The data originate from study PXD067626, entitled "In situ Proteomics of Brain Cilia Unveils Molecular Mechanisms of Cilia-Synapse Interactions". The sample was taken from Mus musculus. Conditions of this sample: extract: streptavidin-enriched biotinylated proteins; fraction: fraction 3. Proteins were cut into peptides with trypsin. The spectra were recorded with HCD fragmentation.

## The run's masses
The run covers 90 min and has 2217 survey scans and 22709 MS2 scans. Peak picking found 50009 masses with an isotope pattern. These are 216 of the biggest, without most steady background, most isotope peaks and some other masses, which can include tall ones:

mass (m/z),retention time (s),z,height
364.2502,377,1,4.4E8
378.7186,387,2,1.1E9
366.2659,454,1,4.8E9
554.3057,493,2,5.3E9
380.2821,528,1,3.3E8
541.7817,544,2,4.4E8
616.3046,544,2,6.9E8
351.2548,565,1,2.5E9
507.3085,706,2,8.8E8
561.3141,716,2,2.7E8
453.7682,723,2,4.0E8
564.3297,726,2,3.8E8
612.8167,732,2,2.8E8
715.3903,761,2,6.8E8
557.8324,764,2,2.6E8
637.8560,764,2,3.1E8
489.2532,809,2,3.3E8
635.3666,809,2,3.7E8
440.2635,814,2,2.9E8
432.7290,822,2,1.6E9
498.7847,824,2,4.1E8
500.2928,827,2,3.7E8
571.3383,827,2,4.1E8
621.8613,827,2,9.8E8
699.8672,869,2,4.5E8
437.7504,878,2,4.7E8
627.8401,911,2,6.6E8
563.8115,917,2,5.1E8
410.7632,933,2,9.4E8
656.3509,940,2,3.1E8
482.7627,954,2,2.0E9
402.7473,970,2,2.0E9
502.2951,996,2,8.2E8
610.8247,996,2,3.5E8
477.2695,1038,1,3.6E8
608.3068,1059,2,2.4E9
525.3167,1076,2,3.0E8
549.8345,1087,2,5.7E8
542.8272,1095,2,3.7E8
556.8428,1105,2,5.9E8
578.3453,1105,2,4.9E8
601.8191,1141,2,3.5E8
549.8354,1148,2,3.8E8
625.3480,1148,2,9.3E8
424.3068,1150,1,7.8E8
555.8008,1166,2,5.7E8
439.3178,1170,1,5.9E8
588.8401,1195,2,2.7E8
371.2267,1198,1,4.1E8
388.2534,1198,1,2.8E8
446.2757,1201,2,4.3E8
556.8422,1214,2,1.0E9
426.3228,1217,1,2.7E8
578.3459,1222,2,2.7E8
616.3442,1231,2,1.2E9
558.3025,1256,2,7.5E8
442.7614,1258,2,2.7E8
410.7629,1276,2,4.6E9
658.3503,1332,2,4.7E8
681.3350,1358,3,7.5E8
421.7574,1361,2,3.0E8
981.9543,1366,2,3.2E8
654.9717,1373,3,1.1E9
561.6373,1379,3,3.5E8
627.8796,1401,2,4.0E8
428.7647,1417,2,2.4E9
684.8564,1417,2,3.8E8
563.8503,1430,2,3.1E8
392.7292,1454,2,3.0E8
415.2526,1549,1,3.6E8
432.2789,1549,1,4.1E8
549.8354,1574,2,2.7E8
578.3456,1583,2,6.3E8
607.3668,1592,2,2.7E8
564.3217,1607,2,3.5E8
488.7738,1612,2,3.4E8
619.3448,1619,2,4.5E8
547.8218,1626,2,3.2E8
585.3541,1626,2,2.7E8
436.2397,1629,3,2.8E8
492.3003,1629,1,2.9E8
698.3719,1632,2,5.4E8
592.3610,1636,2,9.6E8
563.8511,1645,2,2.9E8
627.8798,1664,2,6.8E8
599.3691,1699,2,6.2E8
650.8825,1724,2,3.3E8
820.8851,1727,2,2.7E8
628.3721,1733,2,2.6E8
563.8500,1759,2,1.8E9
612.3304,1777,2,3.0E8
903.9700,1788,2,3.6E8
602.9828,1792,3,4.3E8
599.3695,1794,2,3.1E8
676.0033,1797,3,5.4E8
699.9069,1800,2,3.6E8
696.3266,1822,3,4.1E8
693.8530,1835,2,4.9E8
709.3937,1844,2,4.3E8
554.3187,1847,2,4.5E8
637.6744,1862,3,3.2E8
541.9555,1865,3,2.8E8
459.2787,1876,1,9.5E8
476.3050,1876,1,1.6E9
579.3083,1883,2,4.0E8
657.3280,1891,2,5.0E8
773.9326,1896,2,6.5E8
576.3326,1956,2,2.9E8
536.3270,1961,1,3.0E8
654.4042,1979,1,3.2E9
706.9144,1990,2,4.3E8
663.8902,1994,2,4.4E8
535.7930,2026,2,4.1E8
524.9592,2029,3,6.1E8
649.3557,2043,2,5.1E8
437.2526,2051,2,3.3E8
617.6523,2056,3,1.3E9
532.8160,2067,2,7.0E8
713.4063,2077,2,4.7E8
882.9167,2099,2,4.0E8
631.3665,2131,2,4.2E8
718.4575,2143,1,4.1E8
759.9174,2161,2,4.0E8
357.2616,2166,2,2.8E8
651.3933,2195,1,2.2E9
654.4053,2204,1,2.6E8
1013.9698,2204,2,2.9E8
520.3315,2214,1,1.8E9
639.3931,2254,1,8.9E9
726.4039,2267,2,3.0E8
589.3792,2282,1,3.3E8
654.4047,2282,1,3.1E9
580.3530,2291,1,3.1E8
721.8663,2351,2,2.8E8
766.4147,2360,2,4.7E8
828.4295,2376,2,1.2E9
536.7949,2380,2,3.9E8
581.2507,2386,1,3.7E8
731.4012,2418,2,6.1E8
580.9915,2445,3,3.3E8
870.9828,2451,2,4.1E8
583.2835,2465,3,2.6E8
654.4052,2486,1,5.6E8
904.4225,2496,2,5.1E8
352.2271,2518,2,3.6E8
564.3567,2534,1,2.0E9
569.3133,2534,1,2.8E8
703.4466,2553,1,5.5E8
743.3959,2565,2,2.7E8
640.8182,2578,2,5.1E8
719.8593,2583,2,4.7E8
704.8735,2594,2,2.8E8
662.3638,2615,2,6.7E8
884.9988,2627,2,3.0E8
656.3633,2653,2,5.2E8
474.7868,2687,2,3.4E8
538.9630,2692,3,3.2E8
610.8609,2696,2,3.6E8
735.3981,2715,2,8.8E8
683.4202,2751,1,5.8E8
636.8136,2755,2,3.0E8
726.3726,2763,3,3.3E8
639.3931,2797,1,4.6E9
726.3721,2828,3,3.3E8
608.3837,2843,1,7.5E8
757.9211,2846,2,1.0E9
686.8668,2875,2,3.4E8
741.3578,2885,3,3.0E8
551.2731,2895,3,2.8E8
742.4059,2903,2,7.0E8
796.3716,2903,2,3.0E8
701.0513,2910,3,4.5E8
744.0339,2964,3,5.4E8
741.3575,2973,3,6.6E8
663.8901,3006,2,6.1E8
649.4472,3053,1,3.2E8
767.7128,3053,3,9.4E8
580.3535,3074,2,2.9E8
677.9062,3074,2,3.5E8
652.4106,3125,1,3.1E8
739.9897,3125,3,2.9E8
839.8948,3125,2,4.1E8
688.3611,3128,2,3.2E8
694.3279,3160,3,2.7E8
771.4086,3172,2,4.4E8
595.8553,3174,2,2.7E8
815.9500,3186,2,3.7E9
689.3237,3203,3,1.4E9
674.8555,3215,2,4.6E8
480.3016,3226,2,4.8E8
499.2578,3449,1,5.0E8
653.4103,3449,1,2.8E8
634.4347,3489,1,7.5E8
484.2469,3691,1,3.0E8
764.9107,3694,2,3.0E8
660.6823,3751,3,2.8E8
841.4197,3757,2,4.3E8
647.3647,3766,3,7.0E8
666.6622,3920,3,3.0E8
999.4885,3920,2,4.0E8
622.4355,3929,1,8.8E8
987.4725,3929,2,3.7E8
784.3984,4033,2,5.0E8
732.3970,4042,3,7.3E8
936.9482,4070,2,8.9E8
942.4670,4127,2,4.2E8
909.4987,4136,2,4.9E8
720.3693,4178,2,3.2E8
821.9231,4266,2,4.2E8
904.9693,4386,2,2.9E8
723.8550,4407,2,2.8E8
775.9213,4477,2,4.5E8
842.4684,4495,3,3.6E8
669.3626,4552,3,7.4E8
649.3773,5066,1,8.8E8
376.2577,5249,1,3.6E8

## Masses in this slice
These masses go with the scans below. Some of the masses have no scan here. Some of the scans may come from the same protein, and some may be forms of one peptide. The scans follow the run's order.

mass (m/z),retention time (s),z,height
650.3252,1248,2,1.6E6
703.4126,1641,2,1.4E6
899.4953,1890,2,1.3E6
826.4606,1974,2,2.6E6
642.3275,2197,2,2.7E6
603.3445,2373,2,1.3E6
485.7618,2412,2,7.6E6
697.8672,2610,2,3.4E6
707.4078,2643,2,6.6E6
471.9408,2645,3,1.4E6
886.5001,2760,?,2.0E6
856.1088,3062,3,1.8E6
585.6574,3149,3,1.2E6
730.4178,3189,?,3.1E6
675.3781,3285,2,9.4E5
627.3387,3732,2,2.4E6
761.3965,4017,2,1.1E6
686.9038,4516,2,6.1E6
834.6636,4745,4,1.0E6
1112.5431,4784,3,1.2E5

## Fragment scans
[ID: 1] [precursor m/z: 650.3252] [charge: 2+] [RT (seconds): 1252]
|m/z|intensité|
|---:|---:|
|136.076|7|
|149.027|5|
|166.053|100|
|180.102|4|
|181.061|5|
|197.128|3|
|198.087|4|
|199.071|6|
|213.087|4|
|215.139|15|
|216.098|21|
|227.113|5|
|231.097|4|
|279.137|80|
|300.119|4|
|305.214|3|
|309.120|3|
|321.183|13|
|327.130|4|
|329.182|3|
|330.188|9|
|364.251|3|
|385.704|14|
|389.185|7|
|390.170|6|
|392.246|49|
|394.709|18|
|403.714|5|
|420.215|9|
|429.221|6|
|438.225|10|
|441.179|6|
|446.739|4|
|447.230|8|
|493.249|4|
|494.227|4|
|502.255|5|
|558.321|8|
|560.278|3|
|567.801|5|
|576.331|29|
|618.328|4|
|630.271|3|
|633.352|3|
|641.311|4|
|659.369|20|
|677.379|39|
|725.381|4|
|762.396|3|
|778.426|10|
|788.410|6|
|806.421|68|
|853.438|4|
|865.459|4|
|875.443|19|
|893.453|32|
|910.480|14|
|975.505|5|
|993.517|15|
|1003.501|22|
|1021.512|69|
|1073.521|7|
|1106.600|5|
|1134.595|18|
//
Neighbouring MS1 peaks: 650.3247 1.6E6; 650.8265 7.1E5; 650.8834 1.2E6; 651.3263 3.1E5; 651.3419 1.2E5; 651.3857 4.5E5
Interpretation: (tmtpro)-SPSTESQLM(ox)
P(correct): 99%
Interpreted peaks: 166.053 = y1, 279.137 = y2, 1021.512 = b7, 806.421 = b5, 392.246 = b1, 677.379 = b4, 893.453 = b6, 576.331 = b3, 1003.501 = b7-H2O, 216.098 = SQ internal, 659.369 = b4-H2O, 875.443 = b6-H2O, 1134.595 = b8, 215.139 = y2-CH4SO, 993.517 = a7, 778.426 = a5, 558.321 = b3-H2O, 389.185 = y3-H2O, 788.410 = b5-H2O, 390.170 = y3-NH3, 1106.600 = a8, 865.459 = a6, 618.328 = parent-CH4SO(2+), 231.097 = TE internal, 213.087 = TE-H2O internal, 198.087 = SQ-H2O internal, 494.227 = y4, 630.271 = PSTESQ internal, 305.214 = tag ion, 364.251 = a1, 329.182 = SQL internal

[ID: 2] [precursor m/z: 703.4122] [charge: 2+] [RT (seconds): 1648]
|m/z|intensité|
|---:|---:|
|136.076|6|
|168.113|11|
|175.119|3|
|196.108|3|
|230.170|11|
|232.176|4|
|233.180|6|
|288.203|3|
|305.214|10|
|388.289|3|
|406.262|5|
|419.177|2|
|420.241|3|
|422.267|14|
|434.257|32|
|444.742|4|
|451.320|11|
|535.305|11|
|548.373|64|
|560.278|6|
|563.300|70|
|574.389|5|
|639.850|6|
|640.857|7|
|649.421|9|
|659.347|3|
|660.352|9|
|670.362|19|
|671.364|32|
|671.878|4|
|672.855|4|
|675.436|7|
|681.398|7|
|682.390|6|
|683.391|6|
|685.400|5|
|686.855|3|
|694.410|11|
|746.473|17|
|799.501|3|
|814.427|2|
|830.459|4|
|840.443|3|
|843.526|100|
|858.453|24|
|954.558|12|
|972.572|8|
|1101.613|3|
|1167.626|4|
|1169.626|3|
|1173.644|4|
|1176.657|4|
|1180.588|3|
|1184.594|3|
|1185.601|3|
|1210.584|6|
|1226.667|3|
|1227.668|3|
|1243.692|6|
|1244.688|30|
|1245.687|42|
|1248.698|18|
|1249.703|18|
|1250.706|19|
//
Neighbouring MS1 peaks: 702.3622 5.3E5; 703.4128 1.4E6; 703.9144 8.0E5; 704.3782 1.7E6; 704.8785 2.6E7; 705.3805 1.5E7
Interpretation: (tmtpro)-EEPPTPK(tmtpro)
P(correct): 99%
Interpreted peaks: 843.526 = y5, 563.300 = b2, 548.373 = y2, 434.257 = b1, 858.453 = b5, 746.473 = y4, 422.267 = y5(2+), 954.558 = y6-H2O, 694.410 = parent-H2O(2+), 451.320 = y1, 535.305 = a2, 305.214 = tag ion, 649.421 = y3, 660.352 = b3, 972.572 = y6, 406.262 = a1, 830.459 = a5, 840.443 = b5-H2O

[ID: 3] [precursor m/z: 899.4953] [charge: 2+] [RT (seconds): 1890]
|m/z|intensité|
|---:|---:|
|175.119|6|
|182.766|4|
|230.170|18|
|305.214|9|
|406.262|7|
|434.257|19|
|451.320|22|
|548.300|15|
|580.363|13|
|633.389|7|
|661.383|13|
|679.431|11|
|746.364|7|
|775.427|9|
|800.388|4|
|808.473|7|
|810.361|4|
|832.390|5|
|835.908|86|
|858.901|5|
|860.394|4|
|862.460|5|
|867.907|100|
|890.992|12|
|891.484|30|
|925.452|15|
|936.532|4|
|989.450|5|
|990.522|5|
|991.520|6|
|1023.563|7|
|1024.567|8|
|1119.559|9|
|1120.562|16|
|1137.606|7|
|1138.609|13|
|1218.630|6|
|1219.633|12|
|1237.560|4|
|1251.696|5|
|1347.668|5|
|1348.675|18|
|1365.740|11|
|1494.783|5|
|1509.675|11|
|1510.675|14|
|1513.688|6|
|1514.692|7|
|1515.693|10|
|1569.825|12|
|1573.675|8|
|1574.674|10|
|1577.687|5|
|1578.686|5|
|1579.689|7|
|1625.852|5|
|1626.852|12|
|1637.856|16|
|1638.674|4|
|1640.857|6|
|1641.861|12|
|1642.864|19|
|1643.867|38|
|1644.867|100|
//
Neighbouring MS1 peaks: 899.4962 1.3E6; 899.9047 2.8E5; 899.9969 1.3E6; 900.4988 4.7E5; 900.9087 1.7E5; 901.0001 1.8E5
Interpretation: (tmtpro)-ENINSQEVEK(tmtpro)
P(correct): 99%
Interpreted peaks: 451.320 = y1, 434.257 = b1, 548.300 = b2, 580.363 = y2, 661.383 = b3, 679.431 = y3, 305.214 = tag ion, 775.427 = b4, 1119.559 = b7, 1024.567 = y6 iso1, 1137.606 = y7, 633.389 = a3, 808.473 = y4, 406.262 = a1, 1023.563 = y6, 1218.630 = b8, 862.460 = b5, 990.522 = b6, 1347.668 = b9, 936.532 = y5

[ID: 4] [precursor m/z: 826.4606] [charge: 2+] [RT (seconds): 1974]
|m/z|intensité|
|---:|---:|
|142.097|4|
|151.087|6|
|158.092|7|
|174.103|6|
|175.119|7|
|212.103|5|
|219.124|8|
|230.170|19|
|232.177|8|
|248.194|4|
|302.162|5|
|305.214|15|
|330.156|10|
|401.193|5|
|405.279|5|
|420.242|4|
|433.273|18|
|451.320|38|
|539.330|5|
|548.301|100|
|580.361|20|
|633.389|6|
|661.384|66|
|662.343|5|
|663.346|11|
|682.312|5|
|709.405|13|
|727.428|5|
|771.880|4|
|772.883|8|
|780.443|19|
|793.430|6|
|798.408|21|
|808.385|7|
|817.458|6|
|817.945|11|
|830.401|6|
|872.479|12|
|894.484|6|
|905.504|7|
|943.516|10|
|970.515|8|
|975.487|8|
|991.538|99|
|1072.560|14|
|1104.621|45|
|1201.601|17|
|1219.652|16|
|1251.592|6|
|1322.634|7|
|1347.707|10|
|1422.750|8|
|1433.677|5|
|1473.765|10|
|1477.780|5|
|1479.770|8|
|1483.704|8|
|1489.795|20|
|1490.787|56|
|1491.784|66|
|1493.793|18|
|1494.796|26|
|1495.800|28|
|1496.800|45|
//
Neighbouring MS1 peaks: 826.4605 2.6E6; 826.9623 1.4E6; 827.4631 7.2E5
Interpretation: (tmtpro)-QDLPNAEEK(tmtpro)
P(correct): 99%
Interpreted peaks: 548.301 = b2, 991.538 = y6, 661.384 = b3, 1104.621 = y7, 451.320 = y1, 580.361 = y2, 780.443 = y4, 433.273 = b1, 1201.601 = b8, 1219.652 = y8, 305.214 = tag ion, 1072.560 = b7, 709.405 = y3, 872.479 = b5, 817.945 = parent-NH3(2+), 943.516 = b6, 633.389 = a3, 817.458 = parent-H2O(2+), 894.484 = y5, 405.279 = a1, 212.103 = PN internal

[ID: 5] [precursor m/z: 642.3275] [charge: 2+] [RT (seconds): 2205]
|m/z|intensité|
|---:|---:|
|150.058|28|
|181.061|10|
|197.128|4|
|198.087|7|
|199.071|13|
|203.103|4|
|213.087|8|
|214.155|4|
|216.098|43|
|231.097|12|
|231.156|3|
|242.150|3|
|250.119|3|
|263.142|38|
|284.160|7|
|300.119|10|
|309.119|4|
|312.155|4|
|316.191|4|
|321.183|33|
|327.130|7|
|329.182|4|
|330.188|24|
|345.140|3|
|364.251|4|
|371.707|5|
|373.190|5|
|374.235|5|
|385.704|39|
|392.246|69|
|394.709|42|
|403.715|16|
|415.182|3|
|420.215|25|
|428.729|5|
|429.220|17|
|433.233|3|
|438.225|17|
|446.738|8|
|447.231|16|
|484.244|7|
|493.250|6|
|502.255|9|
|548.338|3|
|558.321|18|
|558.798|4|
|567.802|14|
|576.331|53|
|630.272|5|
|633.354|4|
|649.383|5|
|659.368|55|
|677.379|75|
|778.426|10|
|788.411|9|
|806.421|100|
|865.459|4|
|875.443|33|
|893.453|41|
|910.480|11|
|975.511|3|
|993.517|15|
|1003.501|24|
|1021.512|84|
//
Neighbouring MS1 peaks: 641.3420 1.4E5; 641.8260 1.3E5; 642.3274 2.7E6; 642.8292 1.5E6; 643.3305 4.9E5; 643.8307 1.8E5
Relative to scan 1, this peptide measures about 16.00 Da lighter. Recurring here: that scan's b1, b3, b4, b5, b6 and b7. Shifted by that mass: scan 1's y1 to 150.058, y2 to 263.142.
Interpretation: (tmtpro)-SPSTESQLM
P(correct): 99%
Interpreted peaks: 806.421 = b5, 1021.512 = b7, 677.379 = b4, 392.246 = b1, 659.368 = b4-H2O, 576.331 = b3, 216.098 = SQ internal, 893.453 = b6, 263.142 = y2, 875.443 = b6-H2O, 150.058 = y1, 1003.501 = b7-H2O, 558.321 = b3-H2O, 993.517 = a7, 231.097 = TE internal, 778.426 = a5, 788.411 = b5-H2O, 213.087 = TE-H2O internal, 327.130 = ESQ-H2O internal, 198.087 = SQ-H2O internal, 373.190 = y3-H2O, 649.383 = a4, 630.272 = PSTESQ internal, 865.459 = a6, 329.182 = SQL internal, 214.155 = QL-CO internal, 364.251 = a1, 203.103 = TE-CO internal, 242.150 = QL internal, 415.182 = PSTE internal, 345.140 = ESQ internal, 548.338 = a3

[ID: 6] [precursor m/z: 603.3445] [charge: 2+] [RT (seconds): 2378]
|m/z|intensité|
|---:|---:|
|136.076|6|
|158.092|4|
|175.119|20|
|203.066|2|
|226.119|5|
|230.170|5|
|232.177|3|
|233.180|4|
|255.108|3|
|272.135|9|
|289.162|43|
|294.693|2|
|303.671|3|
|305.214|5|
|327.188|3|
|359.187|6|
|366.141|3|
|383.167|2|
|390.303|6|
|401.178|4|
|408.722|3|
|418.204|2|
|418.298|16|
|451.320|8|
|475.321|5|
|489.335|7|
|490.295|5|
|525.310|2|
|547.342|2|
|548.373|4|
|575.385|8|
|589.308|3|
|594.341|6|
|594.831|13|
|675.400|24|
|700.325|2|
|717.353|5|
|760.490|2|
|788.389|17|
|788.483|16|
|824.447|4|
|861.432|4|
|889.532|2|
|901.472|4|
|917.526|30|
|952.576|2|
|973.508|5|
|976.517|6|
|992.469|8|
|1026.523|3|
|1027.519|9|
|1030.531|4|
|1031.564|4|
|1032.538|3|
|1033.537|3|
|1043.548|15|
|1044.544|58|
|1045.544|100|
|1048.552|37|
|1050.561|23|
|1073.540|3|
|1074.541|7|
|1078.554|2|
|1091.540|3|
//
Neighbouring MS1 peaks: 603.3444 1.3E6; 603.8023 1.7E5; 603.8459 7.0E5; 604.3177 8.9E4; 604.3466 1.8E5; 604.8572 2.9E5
Interpretation: (tmtpro)-IADAIENR
P(correct): 99%
Interpreted peaks: 289.162 = y2, 917.526 = b6, 675.400 = b4, 175.119 = y1, 788.389 = y7, 788.483 = b5, 418.298 = b1, 594.831 = parent-NH3(2+), 272.135 = y2-NH3, 489.335 = b2, 390.303 = a1, 594.341 = parent-H2O(2+), 717.353 = y6, 305.214 = tag ion, 1031.564 = b7, 158.092 = y1-NH3, 401.178 = y3-NH3, 418.204 = y3, 700.325 = y6-NH3, 760.490 = a5, 889.532 = a6

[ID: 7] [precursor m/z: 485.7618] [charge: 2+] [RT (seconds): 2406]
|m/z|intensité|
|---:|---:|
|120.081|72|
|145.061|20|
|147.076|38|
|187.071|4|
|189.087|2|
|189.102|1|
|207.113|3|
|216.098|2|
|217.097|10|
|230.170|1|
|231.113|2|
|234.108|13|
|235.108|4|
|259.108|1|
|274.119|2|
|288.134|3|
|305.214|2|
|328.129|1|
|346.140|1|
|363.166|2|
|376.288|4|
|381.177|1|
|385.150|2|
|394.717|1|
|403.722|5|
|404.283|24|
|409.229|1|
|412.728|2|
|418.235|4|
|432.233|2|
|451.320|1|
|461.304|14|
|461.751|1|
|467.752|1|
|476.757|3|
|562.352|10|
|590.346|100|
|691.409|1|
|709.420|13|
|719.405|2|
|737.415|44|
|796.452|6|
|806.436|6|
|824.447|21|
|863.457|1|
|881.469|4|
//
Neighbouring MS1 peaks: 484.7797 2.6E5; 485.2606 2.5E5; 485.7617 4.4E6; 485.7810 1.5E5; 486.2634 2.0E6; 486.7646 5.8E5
Interpretation: (tmtpro)-VGEFSGA
P(correct): 99%
Interpreted peaks: 590.346 = b3, 120.081 = Imm-F, 737.415 = b4, 147.076 = y2, 404.283 = b1, 824.447 = b5, 145.061 = SG internal, 461.304 = b2, 709.420 = a4, 234.108 = y3, 217.097 = FS-H2O internal, 562.352 = a3, 796.452 = a5, 806.436 = b5-H2O, 376.288 = a1, 235.108 = FS internal, 187.071 = GE internal, 881.469 = b6, 476.757 = parent-H2O(2+), 207.113 = FS-CO internal, 363.166 = y4-H2O, 305.214 = tag ion, 216.098 = y3-H2O, 719.405 = b4-H2O, 863.457 = b6-H2O, 381.177 = y4

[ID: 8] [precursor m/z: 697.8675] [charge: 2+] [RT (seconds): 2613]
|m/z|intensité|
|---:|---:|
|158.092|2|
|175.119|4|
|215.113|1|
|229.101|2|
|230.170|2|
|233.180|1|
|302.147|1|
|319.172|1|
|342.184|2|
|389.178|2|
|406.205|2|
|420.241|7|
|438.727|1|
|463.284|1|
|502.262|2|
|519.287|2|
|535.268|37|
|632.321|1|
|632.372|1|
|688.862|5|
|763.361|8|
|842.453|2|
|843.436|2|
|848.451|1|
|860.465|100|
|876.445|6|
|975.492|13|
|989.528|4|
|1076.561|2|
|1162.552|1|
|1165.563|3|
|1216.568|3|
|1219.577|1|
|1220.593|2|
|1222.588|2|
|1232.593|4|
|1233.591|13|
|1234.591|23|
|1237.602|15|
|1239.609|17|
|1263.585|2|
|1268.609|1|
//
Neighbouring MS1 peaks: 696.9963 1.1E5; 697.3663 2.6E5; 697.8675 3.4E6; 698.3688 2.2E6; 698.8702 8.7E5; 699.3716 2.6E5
Interpretation: (tmtpro)-DDPMLLSSGR
P(correct): 99%
Interpreted peaks: 860.465 = y8, 535.268 = b2, 975.492 = y9, 763.361 = b4, 420.241 = b1, 876.445 = b5, 688.862 = parent-H2O(2+), 175.119 = y1, 989.528 = b6, 843.436 = y8-NH3, 406.205 = y4, 842.453 = y8-H2O, 342.184 = PML internal, 158.092 = y1-NH3, 1076.561 = b7, 389.178 = y4-NH3, 502.262 = y5-NH3, 229.101 = PM internal, 519.287 = y5, 302.147 = y3-NH3, 319.172 = y3, 215.113 = y2-NH3, 848.451 = a5, 632.372 = y6, 632.321 = b3

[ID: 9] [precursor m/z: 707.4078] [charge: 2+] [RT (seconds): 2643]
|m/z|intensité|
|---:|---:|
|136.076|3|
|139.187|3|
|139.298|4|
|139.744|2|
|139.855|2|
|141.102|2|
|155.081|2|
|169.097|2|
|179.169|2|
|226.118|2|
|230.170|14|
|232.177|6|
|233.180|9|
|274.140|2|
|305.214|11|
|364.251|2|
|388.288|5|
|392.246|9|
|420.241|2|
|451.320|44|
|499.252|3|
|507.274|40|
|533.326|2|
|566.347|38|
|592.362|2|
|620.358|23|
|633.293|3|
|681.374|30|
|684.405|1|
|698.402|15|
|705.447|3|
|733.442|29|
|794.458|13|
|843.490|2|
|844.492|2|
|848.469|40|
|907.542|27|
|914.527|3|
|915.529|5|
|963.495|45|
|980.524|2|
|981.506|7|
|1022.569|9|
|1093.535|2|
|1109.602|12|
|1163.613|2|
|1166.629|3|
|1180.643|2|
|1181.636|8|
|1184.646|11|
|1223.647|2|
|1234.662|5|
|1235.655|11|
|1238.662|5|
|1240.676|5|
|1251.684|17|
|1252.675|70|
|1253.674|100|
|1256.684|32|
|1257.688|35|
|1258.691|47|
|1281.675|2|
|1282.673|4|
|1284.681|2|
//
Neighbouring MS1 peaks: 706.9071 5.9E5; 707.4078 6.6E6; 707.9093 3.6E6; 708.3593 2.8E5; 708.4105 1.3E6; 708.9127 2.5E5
Interpretation: (tmtpro)-SDLIDDK(tmtpro)
P(correct): 90%
Lower-ranked matches: (tmtpro)-SDLLDDK(tmtpro) (prob. 10%)
The I/L forms fit the peaks equally well.
Interpreted peaks, assuming the first: 963.495 = b6, 451.320 = y1, 507.274 = b2, 848.469 = b5, 566.347 = y2, 681.374 = y3, 733.442 = b4, 907.542 = y5, 620.358 = b3, 698.402 = parent-H2O(2+), 794.458 = y4, 305.214 = tag ion, 392.246 = b1, 1022.569 = y6, 705.447 = a4, 364.251 = a1, 592.362 = a3

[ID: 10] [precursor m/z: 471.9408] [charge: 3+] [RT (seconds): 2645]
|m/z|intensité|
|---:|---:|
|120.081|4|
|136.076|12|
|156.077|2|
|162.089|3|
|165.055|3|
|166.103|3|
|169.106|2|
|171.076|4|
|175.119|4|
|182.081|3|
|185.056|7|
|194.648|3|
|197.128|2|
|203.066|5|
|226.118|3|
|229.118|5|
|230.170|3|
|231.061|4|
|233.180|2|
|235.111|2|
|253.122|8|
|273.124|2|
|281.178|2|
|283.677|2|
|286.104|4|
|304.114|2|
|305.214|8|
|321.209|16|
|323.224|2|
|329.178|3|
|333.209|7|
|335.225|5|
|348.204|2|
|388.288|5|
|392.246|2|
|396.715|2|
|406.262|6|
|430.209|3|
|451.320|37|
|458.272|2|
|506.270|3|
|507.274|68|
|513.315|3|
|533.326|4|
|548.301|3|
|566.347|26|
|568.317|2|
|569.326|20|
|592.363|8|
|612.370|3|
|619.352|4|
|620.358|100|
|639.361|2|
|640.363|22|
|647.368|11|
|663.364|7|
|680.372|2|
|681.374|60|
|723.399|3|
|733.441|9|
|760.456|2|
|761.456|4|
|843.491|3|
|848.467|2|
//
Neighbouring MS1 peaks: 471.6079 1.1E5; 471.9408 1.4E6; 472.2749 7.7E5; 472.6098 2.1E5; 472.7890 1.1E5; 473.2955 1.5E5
The same neutral mass as scan 9, at another charge and at about the same time. The peaks in common include that scan's b1, b2, b3, b4, b5, y1, y2 and y3.
Interpretation: (tmtpro)-SDLIDDK(tmtpro)
P(correct): 85%
Lower-ranked matches: (tmtpro)-SDLLDDK(tmtpro) (prob. 10%)
The I/L forms fit the peaks equally well.
Interpreted peaks, assuming the first: 620.358 = b3, 507.274 = b2, 681.374 = y3, 451.320 = y1, 566.347 = y2, 733.441 = b4, 592.363 = a3, 305.214 = tag ion, 663.364 = y3-H2O, 203.066 = DD-CO internal, 229.118 = DL internal, 231.061 = DD internal, 848.467 = b5, 392.246 = b1, 283.677 = y2(2+)

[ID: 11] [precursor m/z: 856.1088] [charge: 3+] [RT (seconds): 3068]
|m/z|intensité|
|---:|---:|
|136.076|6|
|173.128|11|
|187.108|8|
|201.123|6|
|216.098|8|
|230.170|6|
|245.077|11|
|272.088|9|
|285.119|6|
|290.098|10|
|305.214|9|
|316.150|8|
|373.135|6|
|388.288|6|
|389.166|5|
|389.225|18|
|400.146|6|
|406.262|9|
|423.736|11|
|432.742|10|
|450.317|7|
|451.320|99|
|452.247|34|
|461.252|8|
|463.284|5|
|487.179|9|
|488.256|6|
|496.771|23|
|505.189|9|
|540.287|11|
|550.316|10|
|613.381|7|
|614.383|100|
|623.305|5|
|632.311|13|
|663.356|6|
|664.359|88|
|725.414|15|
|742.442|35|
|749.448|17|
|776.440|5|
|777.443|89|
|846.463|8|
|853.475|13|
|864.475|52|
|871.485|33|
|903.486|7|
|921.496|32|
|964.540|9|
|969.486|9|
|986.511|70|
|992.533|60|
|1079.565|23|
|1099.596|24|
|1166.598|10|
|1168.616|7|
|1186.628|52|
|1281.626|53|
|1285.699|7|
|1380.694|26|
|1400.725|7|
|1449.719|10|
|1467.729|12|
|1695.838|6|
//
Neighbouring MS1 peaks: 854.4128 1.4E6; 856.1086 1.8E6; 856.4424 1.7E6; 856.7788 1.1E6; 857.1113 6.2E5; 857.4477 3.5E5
Interpretation: (tmtpro)-TGSNISGASSDVSLDEQYK(tmtpro)
P(correct): 99%
Interpreted peaks: 614.383 = y2, 451.320 = y1, 777.443 = b5, 664.359 = b4, 986.511 = y5, 992.533 = b8, 1281.626 = b11, 1186.628 = y7, 864.475 = b6, 742.442 = y3, 871.485 = y4, 921.496 = b7, 1380.694 = b12, 1099.596 = y6, 1079.565 = b9, 749.448 = a5, 725.414 = y3-NH3, 853.475 = y4-H2O, 1467.729 = b13, 245.077 = DE internal, 173.128 = IS-CO internal, 290.098 = SSD internal, 1449.719 = b13-H2O, 550.316 = b3, 1166.598 = b10, 406.262 = b1, 305.214 = tag ion, 964.540 = a8, 272.088 = SSD-H2O internal, 969.486 = y5-NH3, 316.150 = SLD internal, 187.108 = VS internal, 216.098 = SGA internal, 846.463 = b6-H2O, 1285.699 = y8, 1168.616 = y7-H2O, 1400.725 = y9, 903.486 = b7-H2O, 201.123 = IS internal, 373.135 = DEQ internal, 1695.838 = b15, 136.076 = Imm-Y, 389.166 = SSDV internal, 463.284 = b2

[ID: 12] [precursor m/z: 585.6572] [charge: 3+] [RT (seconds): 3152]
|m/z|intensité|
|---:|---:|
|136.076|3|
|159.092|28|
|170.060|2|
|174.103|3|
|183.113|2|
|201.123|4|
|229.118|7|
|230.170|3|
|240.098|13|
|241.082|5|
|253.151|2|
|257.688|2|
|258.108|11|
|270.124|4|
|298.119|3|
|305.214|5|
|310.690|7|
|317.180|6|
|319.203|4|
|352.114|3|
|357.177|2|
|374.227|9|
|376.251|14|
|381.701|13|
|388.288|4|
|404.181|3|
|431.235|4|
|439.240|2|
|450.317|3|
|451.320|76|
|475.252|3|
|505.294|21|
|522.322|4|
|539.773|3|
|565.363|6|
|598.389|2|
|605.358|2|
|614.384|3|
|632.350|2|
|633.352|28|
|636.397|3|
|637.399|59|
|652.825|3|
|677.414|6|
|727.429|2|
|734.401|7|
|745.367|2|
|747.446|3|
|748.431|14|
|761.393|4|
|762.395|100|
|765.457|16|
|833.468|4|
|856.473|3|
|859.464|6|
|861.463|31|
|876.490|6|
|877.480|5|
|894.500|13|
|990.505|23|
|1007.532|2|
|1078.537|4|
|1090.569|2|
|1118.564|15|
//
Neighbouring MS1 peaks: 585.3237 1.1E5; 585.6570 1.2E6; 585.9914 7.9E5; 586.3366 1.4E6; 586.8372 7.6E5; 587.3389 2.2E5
Interpretation: (tmtpro)-AEQEVEQWK(tmtpro)
P(correct): 99%
Interpreted peaks: 762.395 = b4, 451.320 = y1, 637.399 = y2, 861.463 = b5, 633.352 = b3, 159.092 = Imm-W, 990.505 = b6, 505.294 = b2, 765.457 = y3, 1118.564 = b7, 748.431 = y3-NH3, 376.251 = b1, 240.098 = EQ-H2O internal, 894.500 = y4, 258.108 = EQ internal, 229.118 = EV internal, 734.401 = a4, 310.690 = y2-NH3(2+), 876.490 = y4-H2O, 877.480 = y4-NH3, 305.214 = tag ion, 201.123 = EV-CO internal, 319.203 = y2(2+), 833.468 = a5, 747.446 = y3-H2O, 357.177 = QEV internal, 1090.569 = a7, 745.367 = b4-NH3, 439.240 = y4-NH3(2+), 605.358 = a3

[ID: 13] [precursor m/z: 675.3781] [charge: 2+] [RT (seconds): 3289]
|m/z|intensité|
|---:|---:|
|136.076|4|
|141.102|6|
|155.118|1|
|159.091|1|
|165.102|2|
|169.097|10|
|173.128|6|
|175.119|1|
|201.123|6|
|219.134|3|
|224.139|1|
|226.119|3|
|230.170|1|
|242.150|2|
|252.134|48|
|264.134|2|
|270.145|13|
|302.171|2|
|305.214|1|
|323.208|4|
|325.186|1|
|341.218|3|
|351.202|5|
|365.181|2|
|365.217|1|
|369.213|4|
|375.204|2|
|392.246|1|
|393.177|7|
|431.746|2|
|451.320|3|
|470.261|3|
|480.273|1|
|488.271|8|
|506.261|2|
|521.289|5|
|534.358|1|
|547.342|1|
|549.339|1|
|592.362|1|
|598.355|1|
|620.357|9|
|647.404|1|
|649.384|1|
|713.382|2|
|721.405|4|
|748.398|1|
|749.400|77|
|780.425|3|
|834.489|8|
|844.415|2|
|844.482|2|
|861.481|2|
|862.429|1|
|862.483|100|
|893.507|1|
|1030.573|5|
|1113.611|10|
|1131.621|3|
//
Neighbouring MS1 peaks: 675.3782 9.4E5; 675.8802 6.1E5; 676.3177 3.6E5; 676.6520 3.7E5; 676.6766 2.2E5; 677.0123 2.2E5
Interpretation: (tmtpro)-SEVEIPATVT
P(correct): 99%
Interpreted peaks: 862.483 = b5, 749.400 = b4, 252.134 = PAT-H2O internal, 270.145 = PAT internal, 169.097 = PA internal, 1113.611 = b8-H2O, 620.357 = b3, 834.489 = a5, 488.271 = y5, 201.123 = y2-H2O, 141.102 = PA-CO internal, 521.289 = b2, 1030.573 = b7, 369.213 = PATV internal, 721.405 = a4, 470.261 = y5-H2O, 219.134 = y2, 1131.621 = b8, 302.171 = y3-H2O, 392.246 = b1, 305.214 = tag ion, 592.362 = a3

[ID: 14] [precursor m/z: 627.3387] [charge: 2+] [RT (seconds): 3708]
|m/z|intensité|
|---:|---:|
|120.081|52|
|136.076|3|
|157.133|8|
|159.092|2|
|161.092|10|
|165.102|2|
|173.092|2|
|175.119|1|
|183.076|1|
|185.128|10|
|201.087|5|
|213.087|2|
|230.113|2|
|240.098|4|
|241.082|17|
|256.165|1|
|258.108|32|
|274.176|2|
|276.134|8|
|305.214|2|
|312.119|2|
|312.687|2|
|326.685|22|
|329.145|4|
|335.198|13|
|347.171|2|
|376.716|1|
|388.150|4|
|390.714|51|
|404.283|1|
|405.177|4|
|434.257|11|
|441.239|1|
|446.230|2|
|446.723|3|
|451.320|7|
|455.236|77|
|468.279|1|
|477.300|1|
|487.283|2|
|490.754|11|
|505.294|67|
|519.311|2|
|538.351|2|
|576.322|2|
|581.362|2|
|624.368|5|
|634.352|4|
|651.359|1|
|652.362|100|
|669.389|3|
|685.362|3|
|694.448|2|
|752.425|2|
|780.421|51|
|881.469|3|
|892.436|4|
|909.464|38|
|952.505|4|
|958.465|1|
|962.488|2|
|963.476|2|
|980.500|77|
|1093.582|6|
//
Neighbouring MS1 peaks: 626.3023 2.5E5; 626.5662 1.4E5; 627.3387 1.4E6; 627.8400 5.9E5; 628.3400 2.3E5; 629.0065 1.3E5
Interpretation: (tmtpro)-EAFQEALAA
P(correct): 99%
Interpreted peaks: 652.362 = b3, 980.500 = b6, 505.294 = b2, 120.081 = Imm-F, 780.421 = b4, 909.464 = b5, 258.108 = QE internal, 434.257 = b1, 161.092 = y2, 185.128 = AL internal, 157.133 = AL-CO internal, 276.134 = FQ internal, 1093.582 = b7, 624.368 = a3, 201.087 = EA internal, 329.145 = QEA internal, 405.177 = FQE internal, 952.505 = a6, 240.098 = QE-H2O internal, 634.352 = b3-H2O, 892.436 = b5-NH3, 881.469 = a5, 173.092 = EA-CO internal, 274.176 = y3, 963.476 = b6-NH3, 752.425 = a4, 305.214 = tag ion, 347.171 = AFQ internal, 230.113 = QE-CO internal, 487.283 = b2-H2O, 962.488 = b6-H2O, 183.076 = EA-H2O internal, 477.300 = a2, 256.165 = y3-H2O

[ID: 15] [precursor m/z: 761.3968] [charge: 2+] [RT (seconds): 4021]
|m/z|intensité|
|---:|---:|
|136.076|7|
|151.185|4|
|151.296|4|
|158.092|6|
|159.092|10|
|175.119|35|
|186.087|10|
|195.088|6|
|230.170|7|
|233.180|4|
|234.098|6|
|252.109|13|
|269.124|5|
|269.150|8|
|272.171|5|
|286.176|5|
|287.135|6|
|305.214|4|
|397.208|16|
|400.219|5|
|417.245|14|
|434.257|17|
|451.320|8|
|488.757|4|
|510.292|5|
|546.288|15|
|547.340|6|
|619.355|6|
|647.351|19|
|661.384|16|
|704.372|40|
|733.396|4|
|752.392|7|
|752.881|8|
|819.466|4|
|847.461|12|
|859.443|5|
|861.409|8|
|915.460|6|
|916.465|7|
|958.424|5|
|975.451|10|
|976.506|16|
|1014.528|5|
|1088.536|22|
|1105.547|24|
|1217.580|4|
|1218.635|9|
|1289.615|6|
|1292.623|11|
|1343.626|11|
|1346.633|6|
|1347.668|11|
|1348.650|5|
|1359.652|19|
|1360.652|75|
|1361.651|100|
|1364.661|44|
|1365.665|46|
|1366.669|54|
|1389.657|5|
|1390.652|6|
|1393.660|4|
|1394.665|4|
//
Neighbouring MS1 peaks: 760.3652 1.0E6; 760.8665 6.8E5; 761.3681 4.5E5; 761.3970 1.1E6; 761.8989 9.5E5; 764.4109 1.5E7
Interpretation: (tmtpro)-EINWEELER
P(correct): 99%
Interpreted peaks: 175.119 = y1, 1105.547 = b6, 1088.536 = y8, 434.257 = b1, 976.506 = b5, 661.384 = b3, 546.288 = y4, 417.245 = y3, 847.461 = b4, 1347.668 = b8, 975.451 = y7, 159.092 = Imm-W, 1218.635 = b7, 752.881 = parent-NH3(2+), 861.409 = y6, 752.392 = parent-H2O(2+), 547.340 = b2, 158.092 = y1-NH3, 287.135 = y2-NH3, 400.219 = y3-NH3, 958.424 = y7-NH3, 305.214 = tag ion, 819.466 = a4

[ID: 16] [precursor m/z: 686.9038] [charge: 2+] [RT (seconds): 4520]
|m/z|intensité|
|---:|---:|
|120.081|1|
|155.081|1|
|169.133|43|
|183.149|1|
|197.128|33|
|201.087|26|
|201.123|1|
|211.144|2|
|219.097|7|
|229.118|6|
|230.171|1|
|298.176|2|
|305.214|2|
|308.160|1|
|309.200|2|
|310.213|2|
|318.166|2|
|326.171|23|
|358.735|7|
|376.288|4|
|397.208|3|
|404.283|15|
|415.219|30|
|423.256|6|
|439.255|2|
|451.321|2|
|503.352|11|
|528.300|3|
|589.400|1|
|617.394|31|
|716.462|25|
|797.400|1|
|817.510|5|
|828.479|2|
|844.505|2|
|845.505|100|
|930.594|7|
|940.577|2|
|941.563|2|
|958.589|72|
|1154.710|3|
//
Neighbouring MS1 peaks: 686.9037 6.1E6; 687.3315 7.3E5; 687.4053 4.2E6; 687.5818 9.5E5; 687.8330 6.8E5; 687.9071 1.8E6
Interpretation: (tmtpro)-VVNVELPVEA
P(correct): 99%
Interpreted peaks: 845.505 = b5, 958.589 = b6, 169.133 = PV-CO internal, 197.128 = PV internal, 617.394 = b3, 415.219 = y4, 201.087 = y2-H2O, 716.462 = b4, 326.171 = PVE internal, 404.283 = b1, 503.352 = b2, 930.594 = a6, 219.097 = y2, 229.118 = VE internal, 817.510 = a5, 376.288 = a1, 528.300 = y5, 1154.710 = b8, 397.208 = y4-H2O, 318.166 = y3, 828.479 = b5-NH3, 941.563 = b6-NH3, 305.214 = tag ion, 211.144 = LP internal, 439.255 = VELP internal, 310.213 = LPV internal, 940.577 = b6-H2O, 201.123 = VE-CO internal, 183.149 = LP-CO internal, 589.400 = a3, 308.160 = PVE-H2O internal

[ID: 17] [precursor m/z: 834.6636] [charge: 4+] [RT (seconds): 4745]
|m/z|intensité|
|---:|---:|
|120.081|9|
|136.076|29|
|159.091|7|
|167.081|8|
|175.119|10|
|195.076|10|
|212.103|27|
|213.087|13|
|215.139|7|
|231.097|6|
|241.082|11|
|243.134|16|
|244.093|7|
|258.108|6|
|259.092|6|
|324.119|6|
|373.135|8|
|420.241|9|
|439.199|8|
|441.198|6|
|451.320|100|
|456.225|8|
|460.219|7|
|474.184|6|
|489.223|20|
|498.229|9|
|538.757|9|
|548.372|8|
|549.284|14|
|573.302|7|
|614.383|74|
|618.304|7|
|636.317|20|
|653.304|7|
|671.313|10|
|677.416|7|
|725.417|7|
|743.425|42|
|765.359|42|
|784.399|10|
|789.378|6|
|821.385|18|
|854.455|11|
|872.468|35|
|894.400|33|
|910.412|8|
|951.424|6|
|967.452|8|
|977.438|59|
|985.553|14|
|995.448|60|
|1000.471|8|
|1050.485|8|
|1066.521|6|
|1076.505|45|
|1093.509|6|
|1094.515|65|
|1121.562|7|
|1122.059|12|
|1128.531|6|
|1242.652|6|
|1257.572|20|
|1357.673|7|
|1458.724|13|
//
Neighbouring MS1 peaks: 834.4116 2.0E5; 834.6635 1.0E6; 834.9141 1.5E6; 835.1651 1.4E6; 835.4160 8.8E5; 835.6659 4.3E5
Interpretation: (tmtpro)-DESEETVPNPFSQLTDQELEEYK(tmtpro)
P(correct): 99%
Interpreted peaks: 451.320 = y1, 614.383 = y2, 1094.515 = b7, 995.448 = b6, 977.438 = b6-H2O, 1076.505 = b7-H2O, 743.425 = y3, 765.359 = b4, 872.468 = y4, 894.400 = b5, 136.076 = Imm-Y, 212.103 = PN internal, 636.317 = b3, 243.134 = EL internal, 985.553 = y5, 549.284 = b2, 1458.724 = y9, 213.087 = ET-H2O internal, 1122.059 = y16(2+) iso1, 854.455 = y4-H2O, 241.082 = EE-H2O internal, 671.313 = PNPFSQ internal, 420.241 = b1, 120.081 = Imm-F, 373.135 = DQE internal, 456.225 = PNPF internal, 967.452 = a6, 725.417 = y3-H2O, 1357.673 = y8, 215.139 = LT internal, 618.304 = b3-H2O, 460.219 = PFSQ internal, 573.302 = PFSQL internal, 244.093 = DQ internal, 1121.562 = y16(2+), 259.092 = EE internal, 474.184 = TDQE internal, 1066.521 = a7, 258.108 = QE internal, 1242.652 = y7, 231.097 = ET internal

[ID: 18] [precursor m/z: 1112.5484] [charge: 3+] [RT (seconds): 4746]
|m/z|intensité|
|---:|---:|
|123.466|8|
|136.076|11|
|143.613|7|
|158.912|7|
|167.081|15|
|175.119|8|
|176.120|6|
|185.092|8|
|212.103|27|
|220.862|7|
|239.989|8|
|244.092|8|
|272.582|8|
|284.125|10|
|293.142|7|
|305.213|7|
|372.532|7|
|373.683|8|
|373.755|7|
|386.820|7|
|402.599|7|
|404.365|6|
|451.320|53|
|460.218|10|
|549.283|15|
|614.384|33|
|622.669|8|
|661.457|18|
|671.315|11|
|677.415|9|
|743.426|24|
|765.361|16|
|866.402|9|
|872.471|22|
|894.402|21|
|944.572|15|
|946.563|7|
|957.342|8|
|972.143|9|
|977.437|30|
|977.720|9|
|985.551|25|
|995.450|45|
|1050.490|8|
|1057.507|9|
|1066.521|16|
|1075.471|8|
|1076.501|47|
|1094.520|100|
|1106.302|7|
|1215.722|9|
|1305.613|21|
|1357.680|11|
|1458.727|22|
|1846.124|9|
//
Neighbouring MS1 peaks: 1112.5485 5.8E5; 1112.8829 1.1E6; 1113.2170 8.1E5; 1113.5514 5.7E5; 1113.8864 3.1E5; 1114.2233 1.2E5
Same neutral mass as scan 17, in a different charge state and at about the same time. The peaks in common include scan 17's b7, y1, y2, y3, y4, y5, y8 and y9.
Interpretation: (tmtpro)-DESEETVPNPFSQLTDQELEEYK(tmtpro)
P(correct): 99%
Interpreted peaks: 1094.520 = b7, 451.320 = y1, 1076.501 = b7-H2O, 995.450 = b6, 614.384 = y2, 977.437 = b6-H2O, 212.103 = PN internal, 985.551 = y5, 743.426 = y3, 1458.727 = y9, 872.471 = y4, 894.402 = b5, 1305.613 = b9, 765.361 = b4, 1066.521 = a7, 549.283 = b2, 1357.680 = y8, 136.076 = Imm-Y, 671.315 = PNPFSQ internal, 460.218 = PFSQ internal, 866.402 = a5, 244.092 = DQ internal, 305.213 = tag ion

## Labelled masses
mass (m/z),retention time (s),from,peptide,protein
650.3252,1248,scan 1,(tmtpro)-SPSTESQLM(ox),Add2
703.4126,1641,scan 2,(tmtpro)-EEPPTPK(tmtpro),Fmnl1
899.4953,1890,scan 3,(tmtpro)-ENINSQEVEK(tmtpro),Pnn
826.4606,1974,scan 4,(tmtpro)-QDLPNAEEK(tmtpro),Hsph1
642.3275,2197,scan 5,(tmtpro)-SPSTESQLM,Add2
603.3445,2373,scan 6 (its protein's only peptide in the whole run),(tmtpro)-IADAIENR,Gnl3l (rests on one peptide)
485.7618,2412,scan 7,(tmtpro)-VGEFSGA,Txn (or a close relative)
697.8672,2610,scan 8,(tmtpro)-DDPMLLSSGR,Pcmt1
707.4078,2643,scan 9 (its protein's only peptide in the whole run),(tmtpro)-SDLIDDK(tmtpro),Vps8 (or a close relative) (rests on one peptide)
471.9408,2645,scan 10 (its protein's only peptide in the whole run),(tmtpro)-SDLIDDK(tmtpro),Vps8 (or a close relative) (rests on one peptide)
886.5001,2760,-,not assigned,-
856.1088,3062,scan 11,(tmtpro)-TGSNISGASSDVSLDEQYK(tmtpro),Osbp
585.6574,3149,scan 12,(tmtpro)-AEQEVEQWK(tmtpro),Fmnl1
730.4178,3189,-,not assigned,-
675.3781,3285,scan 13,(tmtpro)-SEVEIPATVT,Add2
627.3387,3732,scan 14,(tmtpro)-EAFQEALAA,Txn
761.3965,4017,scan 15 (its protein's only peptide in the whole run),(tmtpro)-EINWEELER,Prkcq (rests on one peptide)
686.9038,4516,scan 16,(tmtpro)-VVNVELPVEA,Hsph1
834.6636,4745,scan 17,(tmtpro)-DESEETVPNPFSQLTDQELEEYK(tmtpro),Add2
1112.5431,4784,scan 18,(tmtpro)-DESEETVPNPFSQLTDQELEEYK(tmtpro),Add2

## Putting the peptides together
- Scans 1, 5, 13, 17 and 18: 3 peptides of Beta-adducin (Add2, Q9QYB8). These scans cover residues 396-405, 530-538 and 547-569 of its 725 residues.
- Scans 2 and 12: 2 peptides of Formin-like protein 1 (Fmnl1, Q9JL26). These scans cover residues 995-1003 and 1014-1020 of its 1094 residues.
- Scans 4 and 16: 2 peptides of Heat shock protein 105 kDa (Hsph1, Q61699). These scans cover residues 186-194 and 592-601 of its 858 residues.
- Scans 7 and 14: 2 peptides of Thioredoxin (Txn, P10639). These scans cover residues 9-17 and 86-92 of its 105 residues. 1 of the peptides could also come from a close relative.